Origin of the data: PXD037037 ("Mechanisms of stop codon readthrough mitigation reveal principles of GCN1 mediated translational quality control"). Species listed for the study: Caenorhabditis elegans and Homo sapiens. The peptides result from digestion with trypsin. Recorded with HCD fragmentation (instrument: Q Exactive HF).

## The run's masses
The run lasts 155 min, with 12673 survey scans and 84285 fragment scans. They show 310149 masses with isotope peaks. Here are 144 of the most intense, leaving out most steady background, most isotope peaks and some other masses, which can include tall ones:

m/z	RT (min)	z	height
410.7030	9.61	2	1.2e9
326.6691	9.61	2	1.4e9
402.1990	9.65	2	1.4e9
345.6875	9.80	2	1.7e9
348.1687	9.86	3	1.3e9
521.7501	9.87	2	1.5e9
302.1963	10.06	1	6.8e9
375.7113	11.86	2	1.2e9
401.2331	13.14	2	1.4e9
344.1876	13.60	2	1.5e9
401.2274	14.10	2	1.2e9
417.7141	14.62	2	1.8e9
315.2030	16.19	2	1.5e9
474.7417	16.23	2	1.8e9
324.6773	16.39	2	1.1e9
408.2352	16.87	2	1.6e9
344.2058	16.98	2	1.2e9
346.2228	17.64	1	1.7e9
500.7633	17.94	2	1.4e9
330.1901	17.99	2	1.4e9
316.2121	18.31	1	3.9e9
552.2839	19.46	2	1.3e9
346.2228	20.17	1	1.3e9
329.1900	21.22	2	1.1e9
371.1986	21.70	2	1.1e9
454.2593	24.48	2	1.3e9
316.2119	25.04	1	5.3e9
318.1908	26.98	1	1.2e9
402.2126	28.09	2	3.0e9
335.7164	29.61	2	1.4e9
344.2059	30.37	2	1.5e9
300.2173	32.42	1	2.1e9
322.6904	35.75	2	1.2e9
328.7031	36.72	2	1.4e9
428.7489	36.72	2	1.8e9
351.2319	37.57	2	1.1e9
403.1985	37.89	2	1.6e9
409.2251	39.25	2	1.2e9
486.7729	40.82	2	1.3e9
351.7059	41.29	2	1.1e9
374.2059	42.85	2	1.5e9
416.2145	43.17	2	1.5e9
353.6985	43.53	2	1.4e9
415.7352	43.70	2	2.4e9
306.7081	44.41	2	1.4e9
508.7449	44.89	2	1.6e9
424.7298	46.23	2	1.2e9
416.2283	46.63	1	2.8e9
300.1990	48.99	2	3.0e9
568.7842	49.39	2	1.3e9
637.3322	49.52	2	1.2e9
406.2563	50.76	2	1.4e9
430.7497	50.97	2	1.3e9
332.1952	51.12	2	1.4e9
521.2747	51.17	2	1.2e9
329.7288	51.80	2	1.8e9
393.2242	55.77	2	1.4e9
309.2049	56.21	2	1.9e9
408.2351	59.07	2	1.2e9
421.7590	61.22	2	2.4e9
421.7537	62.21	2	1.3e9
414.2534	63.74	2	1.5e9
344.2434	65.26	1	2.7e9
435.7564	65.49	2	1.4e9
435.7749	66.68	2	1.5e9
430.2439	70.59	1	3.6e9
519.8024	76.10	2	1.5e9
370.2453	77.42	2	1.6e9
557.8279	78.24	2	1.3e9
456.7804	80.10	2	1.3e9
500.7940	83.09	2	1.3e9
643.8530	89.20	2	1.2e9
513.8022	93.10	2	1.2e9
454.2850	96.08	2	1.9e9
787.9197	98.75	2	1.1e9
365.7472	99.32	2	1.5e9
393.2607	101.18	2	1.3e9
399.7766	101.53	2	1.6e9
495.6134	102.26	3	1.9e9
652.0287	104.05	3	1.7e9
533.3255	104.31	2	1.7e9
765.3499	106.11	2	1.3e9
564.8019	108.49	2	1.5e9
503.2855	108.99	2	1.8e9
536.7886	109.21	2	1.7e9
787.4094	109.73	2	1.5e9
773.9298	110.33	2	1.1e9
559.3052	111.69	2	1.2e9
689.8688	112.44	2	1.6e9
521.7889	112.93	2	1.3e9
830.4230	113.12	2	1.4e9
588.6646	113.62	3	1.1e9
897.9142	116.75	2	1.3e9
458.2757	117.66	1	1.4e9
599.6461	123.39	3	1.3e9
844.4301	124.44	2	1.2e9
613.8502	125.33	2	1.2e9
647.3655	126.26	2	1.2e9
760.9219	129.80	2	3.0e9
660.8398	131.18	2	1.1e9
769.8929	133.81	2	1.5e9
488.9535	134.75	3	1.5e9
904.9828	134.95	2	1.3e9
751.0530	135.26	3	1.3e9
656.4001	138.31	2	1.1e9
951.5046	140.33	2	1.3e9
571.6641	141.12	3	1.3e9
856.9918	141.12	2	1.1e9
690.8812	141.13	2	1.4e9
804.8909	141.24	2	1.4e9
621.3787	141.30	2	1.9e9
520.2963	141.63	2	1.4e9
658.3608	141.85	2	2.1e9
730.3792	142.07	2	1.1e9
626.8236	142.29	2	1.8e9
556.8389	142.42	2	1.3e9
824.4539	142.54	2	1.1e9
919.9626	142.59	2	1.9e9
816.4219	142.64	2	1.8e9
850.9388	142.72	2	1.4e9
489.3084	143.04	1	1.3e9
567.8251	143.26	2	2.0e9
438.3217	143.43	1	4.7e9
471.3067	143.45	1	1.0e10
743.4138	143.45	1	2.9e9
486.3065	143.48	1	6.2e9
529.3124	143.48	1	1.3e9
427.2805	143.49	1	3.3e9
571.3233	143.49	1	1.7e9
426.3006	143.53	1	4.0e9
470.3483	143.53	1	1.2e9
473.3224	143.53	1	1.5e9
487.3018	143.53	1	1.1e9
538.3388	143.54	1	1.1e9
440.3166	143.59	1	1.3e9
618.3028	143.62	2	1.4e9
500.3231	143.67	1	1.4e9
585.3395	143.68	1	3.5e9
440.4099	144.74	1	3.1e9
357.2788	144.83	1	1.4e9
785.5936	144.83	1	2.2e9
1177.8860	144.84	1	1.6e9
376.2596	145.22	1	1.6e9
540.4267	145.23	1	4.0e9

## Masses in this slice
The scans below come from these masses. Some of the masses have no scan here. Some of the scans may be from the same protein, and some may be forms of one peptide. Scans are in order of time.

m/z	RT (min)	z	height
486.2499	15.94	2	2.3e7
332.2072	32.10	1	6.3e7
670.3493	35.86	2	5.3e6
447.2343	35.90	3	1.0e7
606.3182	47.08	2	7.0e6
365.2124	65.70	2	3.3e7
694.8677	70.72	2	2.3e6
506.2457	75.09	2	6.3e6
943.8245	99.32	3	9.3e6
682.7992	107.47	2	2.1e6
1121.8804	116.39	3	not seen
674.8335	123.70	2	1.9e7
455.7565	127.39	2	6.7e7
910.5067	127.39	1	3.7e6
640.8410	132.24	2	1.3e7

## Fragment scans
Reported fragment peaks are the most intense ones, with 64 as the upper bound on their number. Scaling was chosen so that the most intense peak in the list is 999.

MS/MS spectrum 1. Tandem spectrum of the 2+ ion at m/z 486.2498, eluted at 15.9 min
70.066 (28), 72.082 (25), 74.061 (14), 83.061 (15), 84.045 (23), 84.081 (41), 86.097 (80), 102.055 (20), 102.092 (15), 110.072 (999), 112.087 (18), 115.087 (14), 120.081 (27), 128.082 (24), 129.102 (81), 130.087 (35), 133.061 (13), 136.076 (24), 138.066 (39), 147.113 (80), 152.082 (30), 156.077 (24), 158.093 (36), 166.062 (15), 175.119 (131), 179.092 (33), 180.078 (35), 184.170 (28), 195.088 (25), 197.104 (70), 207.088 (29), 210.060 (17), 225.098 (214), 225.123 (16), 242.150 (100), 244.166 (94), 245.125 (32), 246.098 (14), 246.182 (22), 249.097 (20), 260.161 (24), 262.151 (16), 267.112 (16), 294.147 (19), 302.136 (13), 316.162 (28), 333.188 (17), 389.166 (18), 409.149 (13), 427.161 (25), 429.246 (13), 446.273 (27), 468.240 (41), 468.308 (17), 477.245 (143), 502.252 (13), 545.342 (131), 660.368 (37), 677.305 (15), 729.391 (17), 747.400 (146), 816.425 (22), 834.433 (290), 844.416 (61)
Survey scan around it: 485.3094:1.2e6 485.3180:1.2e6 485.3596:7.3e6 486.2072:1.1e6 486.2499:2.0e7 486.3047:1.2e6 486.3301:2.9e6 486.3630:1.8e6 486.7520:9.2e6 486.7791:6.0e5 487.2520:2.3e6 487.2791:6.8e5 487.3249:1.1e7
Proposed sequence: HSSDVLASR [0.99]
Explained peaks:
70.066 28 n/a
72.082 25 imm V
74.061 14 n/a
83.061 15 n/a
84.045 23 n/a
84.081 41 n/a
86.097 80 imm L/I
102.055 20 n/a
102.092 15 n/a
110.072 999 imm H
112.087 18 imm R-17
115.087 14 n/a
120.081 27 n/a
128.082 24 n/a
129.102 81 n/a
130.087 35 n/a
133.061 13 n/a
136.076 24 n/a
138.066 39 n/a
147.113 80 n/a
152.082 30 n/a
156.077 24 n/a
158.093 36 y1-17
166.062 15 n/a
175.119 131 y1
179.092 33 n/a
180.078 35 n/a
184.170 28 n/a
195.088 25 n/a
197.104 70 a2
207.088 29 b2-18
210.060 17 n/a
225.098 214 b2
225.123 16 n/a
242.150 100 n/a
244.166 94 n/a
245.125 32 y2-17
246.098 14 n/a
246.182 22 n/a
249.097 20 n/a
260.161 24 n/a
262.151 16 y2
267.112 16 n/a
294.147 19 n/a
302.136 13 int SDV
316.162 28 y3-17
333.188 17 y3
389.166 18 int SSDV
409.149 13 b4-18
427.161 25 b4
429.246 13 y4-17
446.273 27 y4
468.240 41 n/a
468.308 17 n/a
477.245 143 prec-18^2
502.252 13 n/a
545.342 131 y5
660.368 37 y6
677.305 15 n/a
729.391 17 y7-18
747.400 146 y7
816.425 22 y8-18
834.433 290 y8
844.416 61 n/a

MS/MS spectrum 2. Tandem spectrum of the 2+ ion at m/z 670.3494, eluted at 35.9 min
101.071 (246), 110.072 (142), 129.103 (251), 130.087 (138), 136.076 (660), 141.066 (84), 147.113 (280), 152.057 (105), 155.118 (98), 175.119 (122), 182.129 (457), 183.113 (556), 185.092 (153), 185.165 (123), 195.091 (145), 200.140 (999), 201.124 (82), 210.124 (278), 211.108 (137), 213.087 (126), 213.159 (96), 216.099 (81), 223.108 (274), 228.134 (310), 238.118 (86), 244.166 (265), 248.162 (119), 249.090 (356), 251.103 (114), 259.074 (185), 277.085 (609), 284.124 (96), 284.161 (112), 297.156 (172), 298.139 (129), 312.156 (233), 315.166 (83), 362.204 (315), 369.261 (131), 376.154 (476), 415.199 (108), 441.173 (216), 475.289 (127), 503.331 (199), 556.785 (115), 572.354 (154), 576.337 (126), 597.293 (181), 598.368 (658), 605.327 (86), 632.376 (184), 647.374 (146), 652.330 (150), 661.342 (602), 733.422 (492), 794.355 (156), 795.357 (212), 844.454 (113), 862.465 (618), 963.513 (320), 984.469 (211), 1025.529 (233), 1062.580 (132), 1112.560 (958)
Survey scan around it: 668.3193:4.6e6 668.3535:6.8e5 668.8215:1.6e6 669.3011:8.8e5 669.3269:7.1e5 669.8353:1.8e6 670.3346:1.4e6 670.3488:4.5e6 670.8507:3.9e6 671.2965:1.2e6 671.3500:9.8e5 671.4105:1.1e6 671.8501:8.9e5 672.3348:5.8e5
Proposed sequence: QVSYETESLRK [0.99]
Explained peaks:
101.071 246 a1
110.072 142 n/a
129.103 251 y1-18
130.087 138 y1-17
136.076 660 imm Y
141.066 84 n/a
147.113 280 y1
152.057 105 n/a
155.118 98 n/a
175.119 122 n/a
182.129 457 n/a
183.113 556 int SL-18
185.092 153 n/a
185.165 123 n/a
195.091 145 n/a
200.140 999 a2
201.124 82 int SL
210.124 278 b2-18
211.108 137 b2-17
213.087 126 n/a
213.159 96 n/a
216.099 81 n/a
223.108 274 int SY-28
228.134 310 b2
238.118 86 n/a
244.166 265 n/a
248.162 119 n/a
249.090 356 n/a
251.103 114 int SY
259.074 185 n/a
277.085 609 n/a
284.124 96 n/a
284.161 112 n/a
297.156 172 b3-18
298.139 129 b3-17
312.156 233 n/a
315.166 83 b3
362.204 315 n/a
369.261 131 n/a
376.154 476 n/a
415.199 108 n/a
441.173 216 n/a
475.289 127 n/a
503.331 199 y4
556.785 115 y9^2
572.354 154 n/a
576.337 126 n/a
597.293 181 b10^2
598.368 658 n/a
605.327 86 n/a
632.376 184 y5
647.374 146 n/a
652.330 150 n/a
661.342 602 prec-18^2
733.422 492 y6
794.355 156 n/a
795.357 212 n/a
844.454 113 y7-18
862.465 618 y7
963.513 320 n/a
984.469 211 n/a
1025.529 233 y8
1062.580 132 n/a
1112.560 958 y9
Likely also present: M(ox)EVTSQATINTK [z=2] - 248.162 is y2; 277.085 is b2; 362.204 is y3; 376.154 is b3; 475.289 is y4; 576.337 is y5; 647.374 is y6; 963.513 is y9; 1062.580 is y10

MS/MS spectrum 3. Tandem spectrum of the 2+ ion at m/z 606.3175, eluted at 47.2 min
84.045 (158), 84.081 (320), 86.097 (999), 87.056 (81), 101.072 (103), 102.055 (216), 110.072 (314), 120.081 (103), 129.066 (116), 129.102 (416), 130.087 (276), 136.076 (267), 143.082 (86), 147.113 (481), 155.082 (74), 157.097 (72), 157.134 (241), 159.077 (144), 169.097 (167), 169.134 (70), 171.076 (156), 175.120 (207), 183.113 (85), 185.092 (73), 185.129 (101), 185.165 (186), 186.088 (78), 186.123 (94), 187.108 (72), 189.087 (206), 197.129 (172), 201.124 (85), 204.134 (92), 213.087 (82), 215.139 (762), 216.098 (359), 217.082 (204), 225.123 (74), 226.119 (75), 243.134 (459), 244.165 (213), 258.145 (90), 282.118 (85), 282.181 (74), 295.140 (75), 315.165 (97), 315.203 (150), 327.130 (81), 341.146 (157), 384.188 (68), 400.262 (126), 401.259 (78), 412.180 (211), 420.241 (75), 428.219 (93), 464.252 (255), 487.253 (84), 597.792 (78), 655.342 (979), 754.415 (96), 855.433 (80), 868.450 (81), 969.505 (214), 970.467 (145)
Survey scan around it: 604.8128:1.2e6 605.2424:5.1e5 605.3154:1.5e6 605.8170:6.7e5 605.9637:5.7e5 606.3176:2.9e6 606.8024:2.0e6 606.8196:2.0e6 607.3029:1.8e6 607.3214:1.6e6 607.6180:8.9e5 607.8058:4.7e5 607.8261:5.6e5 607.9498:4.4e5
Proposed sequence: IETNVPAGDAPK [0.99]
Explained peaks:
84.045 158 imm E-18
84.081 320 imm K-17
86.097 999 imm L/I
87.056 81 imm N
101.072 103 int AG-28
102.055 216 imm E
110.072 314 n/a
120.081 103 n/a
129.066 116 int AG
129.102 416 y1-18
130.087 276 y1-17
136.076 267 n/a
143.082 86 n/a
147.113 481 y1
155.082 74 n/a
157.097 72 n/a
157.134 241 n/a
159.077 144 n/a
169.097 167 int PA
169.134 70 int VP-28
171.076 156 n/a
175.120 207 n/a
183.113 85 n/a
185.092 73 n/a
185.129 101 n/a
185.165 186 n/a
186.088 78 n/a
186.123 94 n/a
187.108 72 n/a
189.087 206 n/a
197.129 172 int VP
201.124 85 n/a
204.134 92 n/a
213.087 82 n/a
215.139 762 a2
216.098 359 int TN
217.082 204 n/a
225.123 74 b2-18
226.119 75 int PAG
243.134 459 b2
244.165 213 y2
258.145 90 n/a
282.118 85 n/a
282.181 74 n/a
295.140 75 n/a
315.165 97 int TNV
315.203 150 y3
327.130 81 n/a
341.146 157 int PAGD
384.188 68 n/a
400.262 126 n/a
401.259 78 n/a
412.180 211 int PAGDA
420.241 75 n/a
428.219 93 n/a
464.252 255 n/a
487.253 84 y5
597.792 78 n/a
655.342 979 y7
754.415 96 y8
855.433 80 n/a
868.450 81 y9
969.505 214 y10
970.467 145 n/a

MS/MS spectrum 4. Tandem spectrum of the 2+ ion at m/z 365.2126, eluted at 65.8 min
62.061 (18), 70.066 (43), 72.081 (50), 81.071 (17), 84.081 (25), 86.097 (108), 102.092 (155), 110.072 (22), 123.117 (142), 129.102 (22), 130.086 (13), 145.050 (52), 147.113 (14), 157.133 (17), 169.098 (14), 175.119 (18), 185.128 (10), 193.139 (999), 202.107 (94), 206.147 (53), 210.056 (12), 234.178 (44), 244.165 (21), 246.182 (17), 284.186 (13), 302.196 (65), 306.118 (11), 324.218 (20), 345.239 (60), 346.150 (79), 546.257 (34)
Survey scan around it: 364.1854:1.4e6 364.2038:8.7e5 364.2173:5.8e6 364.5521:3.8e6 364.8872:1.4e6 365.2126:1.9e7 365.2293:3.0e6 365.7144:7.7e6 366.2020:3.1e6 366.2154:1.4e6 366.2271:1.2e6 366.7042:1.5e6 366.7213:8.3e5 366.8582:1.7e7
Proposed sequence: unknown

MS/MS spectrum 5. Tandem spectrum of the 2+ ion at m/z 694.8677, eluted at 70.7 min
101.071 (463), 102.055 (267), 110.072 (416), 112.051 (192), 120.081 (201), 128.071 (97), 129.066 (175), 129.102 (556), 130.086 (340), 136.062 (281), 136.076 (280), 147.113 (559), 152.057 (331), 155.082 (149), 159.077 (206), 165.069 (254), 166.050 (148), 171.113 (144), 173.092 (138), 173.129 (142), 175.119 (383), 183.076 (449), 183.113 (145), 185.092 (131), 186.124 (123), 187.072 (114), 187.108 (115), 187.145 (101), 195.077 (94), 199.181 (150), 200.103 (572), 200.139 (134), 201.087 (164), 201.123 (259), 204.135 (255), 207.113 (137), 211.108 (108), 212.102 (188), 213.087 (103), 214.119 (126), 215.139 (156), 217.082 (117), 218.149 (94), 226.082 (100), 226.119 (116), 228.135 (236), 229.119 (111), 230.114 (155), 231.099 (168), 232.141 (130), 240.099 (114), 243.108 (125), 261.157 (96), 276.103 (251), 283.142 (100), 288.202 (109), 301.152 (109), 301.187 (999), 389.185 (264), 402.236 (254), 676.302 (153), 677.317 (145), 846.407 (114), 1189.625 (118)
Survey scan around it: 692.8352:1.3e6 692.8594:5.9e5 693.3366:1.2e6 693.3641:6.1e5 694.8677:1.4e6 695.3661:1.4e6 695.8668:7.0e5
Proposed sequence: not identified

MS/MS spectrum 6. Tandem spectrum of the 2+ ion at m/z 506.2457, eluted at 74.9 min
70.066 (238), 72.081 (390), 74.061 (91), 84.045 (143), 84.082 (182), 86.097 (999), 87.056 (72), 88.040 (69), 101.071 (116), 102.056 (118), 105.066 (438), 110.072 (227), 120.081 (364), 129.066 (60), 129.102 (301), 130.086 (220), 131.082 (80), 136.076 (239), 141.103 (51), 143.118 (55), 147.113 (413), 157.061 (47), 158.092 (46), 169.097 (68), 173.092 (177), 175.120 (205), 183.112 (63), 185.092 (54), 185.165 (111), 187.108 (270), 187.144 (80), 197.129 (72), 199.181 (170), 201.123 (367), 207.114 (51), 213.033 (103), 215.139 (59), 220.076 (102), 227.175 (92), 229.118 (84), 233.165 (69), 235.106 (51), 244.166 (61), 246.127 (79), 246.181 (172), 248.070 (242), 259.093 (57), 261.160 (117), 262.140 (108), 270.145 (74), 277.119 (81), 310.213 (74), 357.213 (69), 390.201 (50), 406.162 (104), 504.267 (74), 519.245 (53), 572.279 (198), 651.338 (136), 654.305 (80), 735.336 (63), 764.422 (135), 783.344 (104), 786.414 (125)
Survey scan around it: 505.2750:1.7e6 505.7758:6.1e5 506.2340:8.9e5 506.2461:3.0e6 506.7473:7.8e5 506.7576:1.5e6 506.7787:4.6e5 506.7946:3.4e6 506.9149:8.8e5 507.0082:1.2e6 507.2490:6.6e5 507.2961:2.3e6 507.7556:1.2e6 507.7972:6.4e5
Proposed sequence: SC(cam)LFEEVK [0.99]
Explained peaks:
70.066 238 n/a
72.081 390 imm V
74.061 91 n/a
84.045 143 imm E-18
84.082 182 imm K-17
86.097 999 imm L/I
87.056 72 n/a
88.040 69 n/a
101.071 116 n/a
102.056 118 imm E
105.066 438 n/a
110.072 227 n/a
120.081 364 imm F
129.066 60 n/a
129.102 301 y1-18
130.086 220 y1-17
131.082 80 n/a
136.076 239 n/a
141.103 51 n/a
143.118 55 n/a
147.113 413 y1
157.061 47 n/a
158.092 46 n/a
169.097 68 n/a
173.092 177 n/a
175.120 205 n/a
183.112 63 n/a
185.092 54 n/a
185.165 111 n/a
187.108 270 n/a
187.144 80 n/a
197.129 72 n/a
199.181 170 n/a
201.123 367 n/a
207.114 51 n/a
213.033 103 n/a
215.139 59 n/a
220.076 102 a2
227.175 92 n/a
229.118 84 n/a
233.165 69 n/a
235.106 51 n/a
244.166 61 n/a
246.127 79 n/a
246.181 172 y2
248.070 242 b2
259.093 57 n/a
261.160 117 n/a
262.140 108 n/a
270.145 74 n/a
277.119 81 n/a
310.213 74 n/a
357.213 69 y3-18
390.201 50 int LFE
406.162 104 int FEE
504.267 74 y4
519.245 53 int LFEE
572.279 198 n/a
651.338 136 y5
654.305 80 n/a
735.336 63 n/a
764.422 135 y6
783.344 104 n/a
786.414 125 n/a

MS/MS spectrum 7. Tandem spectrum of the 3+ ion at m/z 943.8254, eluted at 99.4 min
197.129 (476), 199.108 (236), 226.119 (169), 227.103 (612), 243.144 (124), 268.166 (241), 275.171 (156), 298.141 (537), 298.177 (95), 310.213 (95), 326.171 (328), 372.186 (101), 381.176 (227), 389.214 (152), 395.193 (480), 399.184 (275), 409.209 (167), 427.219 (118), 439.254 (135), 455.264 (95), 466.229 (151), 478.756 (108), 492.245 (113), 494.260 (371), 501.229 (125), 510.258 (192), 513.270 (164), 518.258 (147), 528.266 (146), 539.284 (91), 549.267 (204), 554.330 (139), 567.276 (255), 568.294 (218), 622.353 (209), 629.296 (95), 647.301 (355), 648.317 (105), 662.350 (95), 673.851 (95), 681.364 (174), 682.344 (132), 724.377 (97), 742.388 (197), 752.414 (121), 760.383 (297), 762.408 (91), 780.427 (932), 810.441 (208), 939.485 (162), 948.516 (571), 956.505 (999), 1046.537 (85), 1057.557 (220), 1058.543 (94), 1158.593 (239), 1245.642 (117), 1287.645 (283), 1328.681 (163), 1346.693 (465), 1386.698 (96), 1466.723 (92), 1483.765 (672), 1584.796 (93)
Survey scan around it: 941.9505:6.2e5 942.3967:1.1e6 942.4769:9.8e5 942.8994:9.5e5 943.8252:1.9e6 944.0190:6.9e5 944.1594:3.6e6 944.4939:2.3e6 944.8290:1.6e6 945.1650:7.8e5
Proposed sequence: SAKPEPAVPAPEATPVETTPVIEENKQ [0.99]
Explained peaks:
197.129 476 int VP
199.108 236 int TP
226.119 169 n/a
227.103 612 int PE
243.144 124 int NK
268.166 241 int PAV
275.171 156 y2
298.141 537 int EPA
298.177 95 int TPV
310.213 95 int PVI
326.171 328 int PVE
372.186 101 y3-17
381.176 227 n/a
389.214 152 y3
395.193 480 int PEPA
399.184 275 n/a
409.209 167 n/a
427.219 118 int TPVE
439.254 135 int PVIE
455.264 95 n/a
466.229 151 int PAPEA
478.756 108 y8^2
492.245 113 n/a
494.260 371 int PEPAV
501.229 125 y4-17
510.258 192 n/a
513.270 164 b5
518.258 147 y4
528.266 146 int PVETT
539.284 91 n/a
549.267 204 n/a
554.330 139 n/a
567.276 255 int PAPEAT
568.294 218 int PVIEE
622.353 209 n/a
629.296 95 y5-18
647.301 355 y5
648.317 105 n/a
662.350 95 n/a
673.851 95 b14^2
681.364 174 b7
682.344 132 int PVIEEN
724.377 97 n/a
742.388 197 y13^2
752.414 121 n/a
760.383 297 y6
762.408 91 b8-18
780.427 932 b8
810.441 208 n/a
939.485 162 y8-17
948.516 571 b10
956.505 999 y8
1046.537 85 n/a
1057.557 220 y9
1058.543 94 n/a
1158.593 239 y10
1245.642 117 b13
1287.645 283 y11
1328.681 163 b14-18
1346.693 465 b14
1386.698 96 y12
1466.723 92 y13-17
1483.765 672 y13
1584.796 93 y14

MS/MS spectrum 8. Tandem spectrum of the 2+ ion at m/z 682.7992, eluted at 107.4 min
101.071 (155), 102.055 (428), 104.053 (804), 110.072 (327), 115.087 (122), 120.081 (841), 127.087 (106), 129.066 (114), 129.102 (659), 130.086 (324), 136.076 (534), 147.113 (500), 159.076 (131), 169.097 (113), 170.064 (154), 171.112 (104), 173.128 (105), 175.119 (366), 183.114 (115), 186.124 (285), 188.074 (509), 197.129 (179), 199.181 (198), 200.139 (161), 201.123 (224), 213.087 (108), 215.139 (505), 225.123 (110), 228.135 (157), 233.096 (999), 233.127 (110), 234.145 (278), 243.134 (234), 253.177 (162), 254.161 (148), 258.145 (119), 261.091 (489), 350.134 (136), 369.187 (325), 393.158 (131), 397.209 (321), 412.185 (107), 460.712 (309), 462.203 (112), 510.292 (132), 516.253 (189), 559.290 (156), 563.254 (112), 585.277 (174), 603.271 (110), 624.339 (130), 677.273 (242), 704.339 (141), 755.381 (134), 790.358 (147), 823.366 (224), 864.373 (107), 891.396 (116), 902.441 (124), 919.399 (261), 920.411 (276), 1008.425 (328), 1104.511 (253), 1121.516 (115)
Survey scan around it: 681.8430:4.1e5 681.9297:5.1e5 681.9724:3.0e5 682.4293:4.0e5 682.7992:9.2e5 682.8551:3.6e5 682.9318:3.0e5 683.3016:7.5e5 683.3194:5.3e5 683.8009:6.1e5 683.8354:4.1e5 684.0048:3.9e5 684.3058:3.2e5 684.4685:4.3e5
Proposed sequence: MESDFMNLYSK [0.99]
Explained peaks:
101.071 155 n/a
102.055 428 imm E
104.053 804 imm M
110.072 327 n/a
115.087 122 n/a
120.081 841 imm F
127.087 106 n/a
129.066 114 n/a
129.102 659 y1-18
130.086 324 y1-17
136.076 534 imm Y
147.113 500 y1
159.076 131 n/a
169.097 113 n/a
170.064 154 n/a
171.112 104 n/a
173.128 105 n/a
175.119 366 n/a
183.114 115 n/a
186.124 285 n/a
188.074 509 n/a
197.129 179 n/a
199.181 198 n/a
200.139 161 n/a
201.123 224 n/a
213.087 108 n/a
215.139 505 n/a
225.123 110 n/a
228.135 157 n/a
233.096 999 a2
233.127 110 n/a
234.145 278 y2
243.134 234 n/a
253.177 162 n/a
254.161 148 n/a
258.145 119 n/a
261.091 489 b2
350.134 136 int SDF
369.187 325 y6-18^2
393.158 131 int FMN
397.209 321 y3
412.185 107 n/a
460.712 309 n/a
462.203 112 n/a
510.292 132 y4
516.253 189 n/a
559.290 156 n/a
563.254 112 n/a
585.277 174 n/a
603.271 110 n/a
624.339 130 y5
677.273 242 n/a
704.339 141 n/a
755.381 134 y6
790.358 147 n/a
823.366 224 n/a
864.373 107 n/a
891.396 116 n/a
902.441 124 y7
919.399 261 n/a
920.411 276 n/a
1008.425 328 n/a
1104.511 253 y9
1121.516 115 n/a

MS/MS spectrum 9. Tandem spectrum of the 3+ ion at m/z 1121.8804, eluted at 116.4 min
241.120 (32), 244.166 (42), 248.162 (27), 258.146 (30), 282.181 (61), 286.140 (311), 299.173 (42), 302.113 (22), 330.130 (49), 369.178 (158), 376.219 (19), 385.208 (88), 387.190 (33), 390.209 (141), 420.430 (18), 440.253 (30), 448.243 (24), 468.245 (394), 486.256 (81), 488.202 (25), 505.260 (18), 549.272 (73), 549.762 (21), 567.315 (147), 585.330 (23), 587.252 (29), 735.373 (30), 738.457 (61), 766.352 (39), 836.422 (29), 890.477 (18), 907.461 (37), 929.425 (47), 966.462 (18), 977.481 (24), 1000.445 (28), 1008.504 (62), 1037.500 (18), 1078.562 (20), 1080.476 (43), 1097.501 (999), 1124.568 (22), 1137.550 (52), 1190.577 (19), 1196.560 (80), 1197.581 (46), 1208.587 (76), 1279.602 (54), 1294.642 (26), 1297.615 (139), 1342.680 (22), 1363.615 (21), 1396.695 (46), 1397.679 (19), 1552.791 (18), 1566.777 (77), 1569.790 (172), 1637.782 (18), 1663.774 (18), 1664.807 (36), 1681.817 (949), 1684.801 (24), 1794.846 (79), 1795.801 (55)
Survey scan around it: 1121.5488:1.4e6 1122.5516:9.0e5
Proposed sequence: no confident match

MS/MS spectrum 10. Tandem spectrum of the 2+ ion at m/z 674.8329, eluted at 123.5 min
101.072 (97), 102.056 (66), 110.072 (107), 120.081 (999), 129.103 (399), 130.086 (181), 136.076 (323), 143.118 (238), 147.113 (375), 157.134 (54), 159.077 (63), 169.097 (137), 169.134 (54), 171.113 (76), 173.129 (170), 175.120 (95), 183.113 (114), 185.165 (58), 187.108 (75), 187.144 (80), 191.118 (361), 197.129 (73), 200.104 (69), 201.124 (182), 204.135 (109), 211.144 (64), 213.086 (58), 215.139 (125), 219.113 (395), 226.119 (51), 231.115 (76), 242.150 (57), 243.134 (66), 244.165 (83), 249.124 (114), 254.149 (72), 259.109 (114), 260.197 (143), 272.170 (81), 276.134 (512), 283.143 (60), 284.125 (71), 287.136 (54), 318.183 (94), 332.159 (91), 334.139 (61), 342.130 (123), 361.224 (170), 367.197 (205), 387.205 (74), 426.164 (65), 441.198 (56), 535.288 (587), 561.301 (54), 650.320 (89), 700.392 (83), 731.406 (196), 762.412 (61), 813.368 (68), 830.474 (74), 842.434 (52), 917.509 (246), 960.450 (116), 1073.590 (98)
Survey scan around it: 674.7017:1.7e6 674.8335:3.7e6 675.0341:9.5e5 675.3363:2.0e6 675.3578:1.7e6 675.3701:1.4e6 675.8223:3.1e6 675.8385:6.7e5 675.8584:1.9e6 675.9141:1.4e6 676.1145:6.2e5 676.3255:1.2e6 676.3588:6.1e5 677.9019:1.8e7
Proposed sequence: FAGIFYDPAYGK [0.99]
Explained peaks:
101.072 97 n/a
102.056 66 n/a
110.072 107 n/a
120.081 999 imm F
129.103 399 y1-18
130.086 181 y1-17
136.076 323 imm Y
143.118 238 int GI-28
147.113 375 y1
157.134 54 n/a
159.077 63 n/a
169.097 137 int PA
169.134 54 n/a
171.113 76 int GI
173.129 170 n/a
175.120 95 n/a
183.113 114 n/a
185.165 58 n/a
187.108 75 y2-17
187.144 80 n/a
191.118 361 a2
197.129 73 n/a
200.104 69 n/a
201.124 182 n/a
204.135 109 y2
211.144 64 n/a
213.086 58 int DP
215.139 125 n/a
219.113 395 b2
226.119 51 n/a
231.115 76 n/a
242.150 57 int AGI
243.134 66 n/a
244.165 83 n/a
249.124 114 n/a
254.149 72 n/a
259.109 114 n/a
260.197 143 n/a
272.170 81 n/a
276.134 512 b3
283.143 60 n/a
284.125 71 int DPA
287.136 54 n/a
318.183 94 int GIF
332.159 91 int PAY
334.139 61 n/a
342.130 123 n/a
361.224 170 n/a
367.197 205 y3
387.205 74 n/a
426.164 65 int FYD
441.198 56 n/a
535.288 587 y5
561.301 54 n/a
650.320 89 y6
700.392 83 n/a
731.406 196 n/a
762.412 61 n/a
813.368 68 n/a
830.474 74 n/a
842.434 52 n/a
917.509 246 n/a
960.450 116 y8
1073.590 98 n/a

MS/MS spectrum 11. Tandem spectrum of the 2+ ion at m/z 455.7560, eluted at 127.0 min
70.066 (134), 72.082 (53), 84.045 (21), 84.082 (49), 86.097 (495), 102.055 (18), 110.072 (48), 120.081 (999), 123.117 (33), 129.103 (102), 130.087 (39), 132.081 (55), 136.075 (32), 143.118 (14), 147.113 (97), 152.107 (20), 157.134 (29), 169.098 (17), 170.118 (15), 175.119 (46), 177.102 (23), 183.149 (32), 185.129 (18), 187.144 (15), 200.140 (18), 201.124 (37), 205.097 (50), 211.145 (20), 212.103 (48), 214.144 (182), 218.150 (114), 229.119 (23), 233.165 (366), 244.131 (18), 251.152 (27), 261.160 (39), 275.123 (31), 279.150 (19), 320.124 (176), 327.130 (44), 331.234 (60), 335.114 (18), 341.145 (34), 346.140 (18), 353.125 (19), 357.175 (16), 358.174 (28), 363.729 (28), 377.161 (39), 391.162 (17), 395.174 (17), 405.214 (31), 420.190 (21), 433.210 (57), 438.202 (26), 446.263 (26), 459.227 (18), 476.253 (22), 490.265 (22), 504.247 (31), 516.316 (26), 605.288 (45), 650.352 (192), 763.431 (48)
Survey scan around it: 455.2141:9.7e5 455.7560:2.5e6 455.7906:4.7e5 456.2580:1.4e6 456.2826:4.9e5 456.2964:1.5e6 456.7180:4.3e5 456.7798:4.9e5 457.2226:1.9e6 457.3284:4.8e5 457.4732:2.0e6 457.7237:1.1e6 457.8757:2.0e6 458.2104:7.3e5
Proposed sequence: FLGFDLAK [0.99]
Explained peaks:
70.066 134 n/a
72.082 53 n/a
84.045 21 n/a
84.082 49 imm K-17
86.097 495 imm L/I
102.055 18 n/a
110.072 48 n/a
120.081 999 imm F
123.117 33 n/a
129.103 102 y1-18
130.087 39 y1-17
132.081 55 n/a
136.075 32 n/a
143.118 14 n/a
147.113 97 y1
152.107 20 n/a
157.134 29 int LA-28
169.098 17 n/a
170.118 15 n/a
175.119 46 n/a
177.102 23 int GF-28
183.149 32 n/a
185.129 18 int LA
187.144 15 n/a
200.140 18 y2-18
201.124 37 y2-17
205.097 50 int GF
211.145 20 n/a
212.103 48 n/a
214.144 182 n/a
218.150 114 y2
229.119 23 int DL
233.165 366 a2
244.131 18 n/a
251.152 27 n/a
261.160 39 b2
275.123 31 n/a
279.150 19 n/a
320.124 176 int GFD
327.130 44 n/a
331.234 60 y3
335.114 18 n/a
341.145 34 n/a
346.140 18 n/a
353.125 19 n/a
357.175 16 n/a
358.174 28 n/a
363.729 28 n/a
377.161 39 n/a
391.162 17 n/a
395.174 17 n/a
405.214 31 n/a
420.190 21 n/a
433.210 57 int LGFD
438.202 26 n/a
446.263 26 y4
459.227 18 n/a
476.253 22 n/a
490.265 22 n/a
504.247 31 n/a
516.316 26 n/a
605.288 45 n/a
650.352 192 y6
763.431 48 y7

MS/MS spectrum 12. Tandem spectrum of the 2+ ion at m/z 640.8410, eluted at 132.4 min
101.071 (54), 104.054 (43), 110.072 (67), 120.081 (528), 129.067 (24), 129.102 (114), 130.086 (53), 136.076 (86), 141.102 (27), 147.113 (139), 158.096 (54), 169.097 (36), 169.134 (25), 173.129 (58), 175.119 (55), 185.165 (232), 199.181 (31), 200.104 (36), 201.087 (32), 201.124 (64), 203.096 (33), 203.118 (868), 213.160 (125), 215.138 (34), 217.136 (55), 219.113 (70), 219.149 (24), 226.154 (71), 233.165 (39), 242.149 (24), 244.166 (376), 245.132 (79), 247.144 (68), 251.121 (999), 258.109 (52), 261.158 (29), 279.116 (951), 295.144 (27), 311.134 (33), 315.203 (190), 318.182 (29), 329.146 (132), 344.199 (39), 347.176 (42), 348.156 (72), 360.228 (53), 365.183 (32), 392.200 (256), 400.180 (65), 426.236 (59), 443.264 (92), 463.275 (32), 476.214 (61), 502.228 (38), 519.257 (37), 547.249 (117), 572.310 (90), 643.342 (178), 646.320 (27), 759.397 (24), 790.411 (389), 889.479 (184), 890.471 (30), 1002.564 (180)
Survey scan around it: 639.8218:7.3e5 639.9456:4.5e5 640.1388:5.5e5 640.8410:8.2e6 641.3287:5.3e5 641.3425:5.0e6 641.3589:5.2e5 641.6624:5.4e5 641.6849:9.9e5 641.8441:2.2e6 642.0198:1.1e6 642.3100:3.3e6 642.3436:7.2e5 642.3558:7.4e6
Proposed sequence: FMLVFAEQAPK [0.99]
Explained peaks:
101.071 54 imm Q
104.054 43 imm M
110.072 67 n/a
120.081 528 imm F
129.067 24 n/a
129.102 114 y1-18
130.086 53 y1-17
136.076 86 n/a
141.102 27 int AP-28
147.113 139 y1
158.096 54 n/a
169.097 36 int AP
169.134 25 n/a
173.129 58 n/a
175.119 55 n/a
185.165 232 int LV-28
199.181 31 n/a
200.104 36 int QA
201.087 32 int AE
201.124 64 n/a
203.096 33 n/a
203.118 868 n/a
213.160 125 int LV
215.138 34 n/a
217.136 55 int ML-28
219.113 70 int FA
219.149 24 int VF-28
226.154 71 y2-18
233.165 39 n/a
242.149 24 n/a
244.166 376 y2
245.132 79 int ML
247.144 68 int VF
251.121 999 a2
258.109 52 int EQ
261.158 29 n/a
279.116 951 b2
295.144 27 n/a
311.134 33 int AEQ-18
315.203 190 y3
318.182 29 int VFA
329.146 132 int AEQ
344.199 39 int MLV
347.176 42 n/a
348.156 72 int FAE
360.228 53 int LVF
365.183 32 n/a
392.200 256 b3
400.180 65 int AEQA
426.236 59 y4-17
443.264 92 y4
463.275 32 n/a
476.214 61 int FAEQ
502.228 38 n/a
519.257 37 n/a
547.249 117 n/a
572.310 90 y5
643.342 178 y6
646.320 27 n/a
759.397 24 n/a
790.411 389 y7
889.479 184 y8
890.471 30 n/a
1002.564 180 y9

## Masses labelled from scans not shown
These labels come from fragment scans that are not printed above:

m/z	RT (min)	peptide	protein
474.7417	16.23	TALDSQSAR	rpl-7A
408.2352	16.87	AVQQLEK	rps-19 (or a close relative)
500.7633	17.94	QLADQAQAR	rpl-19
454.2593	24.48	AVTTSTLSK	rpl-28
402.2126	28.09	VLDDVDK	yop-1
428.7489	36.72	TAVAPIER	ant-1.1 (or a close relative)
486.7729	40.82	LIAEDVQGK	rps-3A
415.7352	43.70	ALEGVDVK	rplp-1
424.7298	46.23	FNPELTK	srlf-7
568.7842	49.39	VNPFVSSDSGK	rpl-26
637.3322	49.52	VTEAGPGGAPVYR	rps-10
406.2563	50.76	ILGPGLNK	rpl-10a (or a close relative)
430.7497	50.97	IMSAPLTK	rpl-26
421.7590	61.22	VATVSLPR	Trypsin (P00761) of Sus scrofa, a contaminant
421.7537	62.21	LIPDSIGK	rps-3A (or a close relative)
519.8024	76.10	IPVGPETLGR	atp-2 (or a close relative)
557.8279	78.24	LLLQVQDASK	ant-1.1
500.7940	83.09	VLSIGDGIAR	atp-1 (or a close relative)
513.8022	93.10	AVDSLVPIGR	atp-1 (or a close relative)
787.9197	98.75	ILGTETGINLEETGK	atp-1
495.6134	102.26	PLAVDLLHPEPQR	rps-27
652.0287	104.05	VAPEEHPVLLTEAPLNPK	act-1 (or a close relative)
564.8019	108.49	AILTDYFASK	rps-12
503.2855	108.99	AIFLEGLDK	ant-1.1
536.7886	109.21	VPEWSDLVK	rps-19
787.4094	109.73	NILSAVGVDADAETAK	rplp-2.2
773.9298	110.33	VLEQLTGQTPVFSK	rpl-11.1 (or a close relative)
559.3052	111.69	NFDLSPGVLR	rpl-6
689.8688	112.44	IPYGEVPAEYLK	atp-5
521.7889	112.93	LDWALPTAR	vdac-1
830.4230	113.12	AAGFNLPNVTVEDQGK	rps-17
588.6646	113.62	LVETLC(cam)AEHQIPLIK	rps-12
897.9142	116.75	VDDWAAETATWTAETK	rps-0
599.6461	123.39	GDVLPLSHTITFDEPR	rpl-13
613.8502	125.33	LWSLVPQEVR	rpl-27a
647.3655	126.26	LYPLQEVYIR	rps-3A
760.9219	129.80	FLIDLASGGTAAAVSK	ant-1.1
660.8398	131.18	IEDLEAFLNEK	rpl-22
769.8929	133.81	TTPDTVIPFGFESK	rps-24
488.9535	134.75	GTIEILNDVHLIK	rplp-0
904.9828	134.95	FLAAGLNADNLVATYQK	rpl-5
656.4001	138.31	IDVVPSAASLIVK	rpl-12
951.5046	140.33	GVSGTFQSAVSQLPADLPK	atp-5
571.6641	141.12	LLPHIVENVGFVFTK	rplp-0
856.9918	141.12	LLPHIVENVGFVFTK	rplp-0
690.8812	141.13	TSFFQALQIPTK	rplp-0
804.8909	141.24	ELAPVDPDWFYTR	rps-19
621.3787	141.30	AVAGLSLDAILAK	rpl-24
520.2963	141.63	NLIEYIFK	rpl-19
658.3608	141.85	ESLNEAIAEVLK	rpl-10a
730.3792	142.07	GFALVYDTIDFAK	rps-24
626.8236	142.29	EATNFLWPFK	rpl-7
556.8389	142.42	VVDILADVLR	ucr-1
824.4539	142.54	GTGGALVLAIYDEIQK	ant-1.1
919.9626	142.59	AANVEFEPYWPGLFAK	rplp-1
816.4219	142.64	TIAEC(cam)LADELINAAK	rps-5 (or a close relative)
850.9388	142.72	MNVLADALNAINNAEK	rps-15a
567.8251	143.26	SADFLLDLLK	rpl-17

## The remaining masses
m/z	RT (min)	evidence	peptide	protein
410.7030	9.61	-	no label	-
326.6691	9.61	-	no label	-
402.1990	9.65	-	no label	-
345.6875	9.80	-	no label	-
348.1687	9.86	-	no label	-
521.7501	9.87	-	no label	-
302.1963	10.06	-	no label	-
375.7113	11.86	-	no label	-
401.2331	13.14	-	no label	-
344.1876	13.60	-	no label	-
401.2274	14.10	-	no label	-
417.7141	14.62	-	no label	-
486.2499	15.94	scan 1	HSSDVLASR	Phospholipase A2 (Q20022)
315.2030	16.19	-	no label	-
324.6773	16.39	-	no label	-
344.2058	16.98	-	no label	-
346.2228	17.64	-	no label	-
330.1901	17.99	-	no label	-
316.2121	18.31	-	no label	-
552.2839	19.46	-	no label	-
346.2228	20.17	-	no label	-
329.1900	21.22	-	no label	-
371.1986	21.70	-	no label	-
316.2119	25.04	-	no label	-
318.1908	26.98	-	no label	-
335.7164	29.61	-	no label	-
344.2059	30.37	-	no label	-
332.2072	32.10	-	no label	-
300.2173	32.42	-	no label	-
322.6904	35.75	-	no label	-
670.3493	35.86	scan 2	QVSYETESLRK	a variant or close relative of col-12
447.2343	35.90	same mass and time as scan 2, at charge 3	QVSYETESLRK	a variant or close relative of col-12
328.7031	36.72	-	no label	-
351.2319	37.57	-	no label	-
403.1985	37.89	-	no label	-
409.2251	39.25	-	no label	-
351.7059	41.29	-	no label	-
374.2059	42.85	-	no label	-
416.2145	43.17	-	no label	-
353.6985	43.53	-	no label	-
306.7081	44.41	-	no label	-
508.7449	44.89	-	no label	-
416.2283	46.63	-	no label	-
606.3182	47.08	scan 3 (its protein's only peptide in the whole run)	IETNVPAGDAPK	Glycoprotein (D3KFX0) (rests on one peptide)
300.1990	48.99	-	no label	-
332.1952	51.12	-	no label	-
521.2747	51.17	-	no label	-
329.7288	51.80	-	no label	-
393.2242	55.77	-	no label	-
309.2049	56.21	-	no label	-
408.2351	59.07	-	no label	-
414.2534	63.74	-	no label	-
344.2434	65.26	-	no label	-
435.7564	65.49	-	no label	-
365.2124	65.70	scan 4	no label	-
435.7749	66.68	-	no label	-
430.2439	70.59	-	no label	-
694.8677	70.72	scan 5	no label	-
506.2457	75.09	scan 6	SC(cam)LFEEVK	39S ribosomal protein L33, mitochondrial (Q7YTL0)
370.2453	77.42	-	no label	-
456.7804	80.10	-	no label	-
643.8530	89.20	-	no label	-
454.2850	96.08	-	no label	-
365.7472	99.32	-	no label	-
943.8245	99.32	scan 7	SAKPEPAVPAPEATPVETTPVIEENKQ	tin-9.2
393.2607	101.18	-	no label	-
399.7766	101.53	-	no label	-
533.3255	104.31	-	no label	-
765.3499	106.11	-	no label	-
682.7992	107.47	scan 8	MESDFMNLYSK	Phospholipase A2 (Q20022)
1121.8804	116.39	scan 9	no label	-
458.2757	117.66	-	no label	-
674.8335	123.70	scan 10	FAGIFYDPAYGK	39S ribosomal protein L33, mitochondrial (Q7YTL0)
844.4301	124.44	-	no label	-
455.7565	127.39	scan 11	FLGFDLAK	mev-1
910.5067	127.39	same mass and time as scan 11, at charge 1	FLGFDLAK	mev-1
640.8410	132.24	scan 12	FMLVFAEQAPK	tin-9.2
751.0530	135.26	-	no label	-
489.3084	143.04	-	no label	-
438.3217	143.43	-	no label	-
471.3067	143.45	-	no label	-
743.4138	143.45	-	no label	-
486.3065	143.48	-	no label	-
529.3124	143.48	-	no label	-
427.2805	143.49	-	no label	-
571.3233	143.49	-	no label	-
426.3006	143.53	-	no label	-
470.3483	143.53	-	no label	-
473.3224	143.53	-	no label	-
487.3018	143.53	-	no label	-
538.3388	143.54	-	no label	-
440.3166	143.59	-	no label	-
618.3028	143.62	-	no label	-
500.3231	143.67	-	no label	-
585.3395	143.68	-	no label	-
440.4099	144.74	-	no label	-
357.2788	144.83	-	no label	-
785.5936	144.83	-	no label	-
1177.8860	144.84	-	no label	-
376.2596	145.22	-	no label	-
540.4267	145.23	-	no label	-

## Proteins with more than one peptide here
- Scans 1 and 8: 2 peptides of Phospholipase A2 (CELE_F35C11.5, Q20022). These scans cover residues 162-172 and 235-243 of its 305 residues.
- Scans 6 and 10: 2 peptides of 39S ribosomal protein L33, mitochondrial (CELE_R186.8, Q7YTL0). These scans cover residues 32-51 of its 71 residues.
- Scans 7 and 12: 2 peptides of Mitochondrial import inner membrane translocase subunit Tim10B (tin-9.2, Q9Y0V2). These scans cover residues 59-69 and 85-111 of its 111 residues.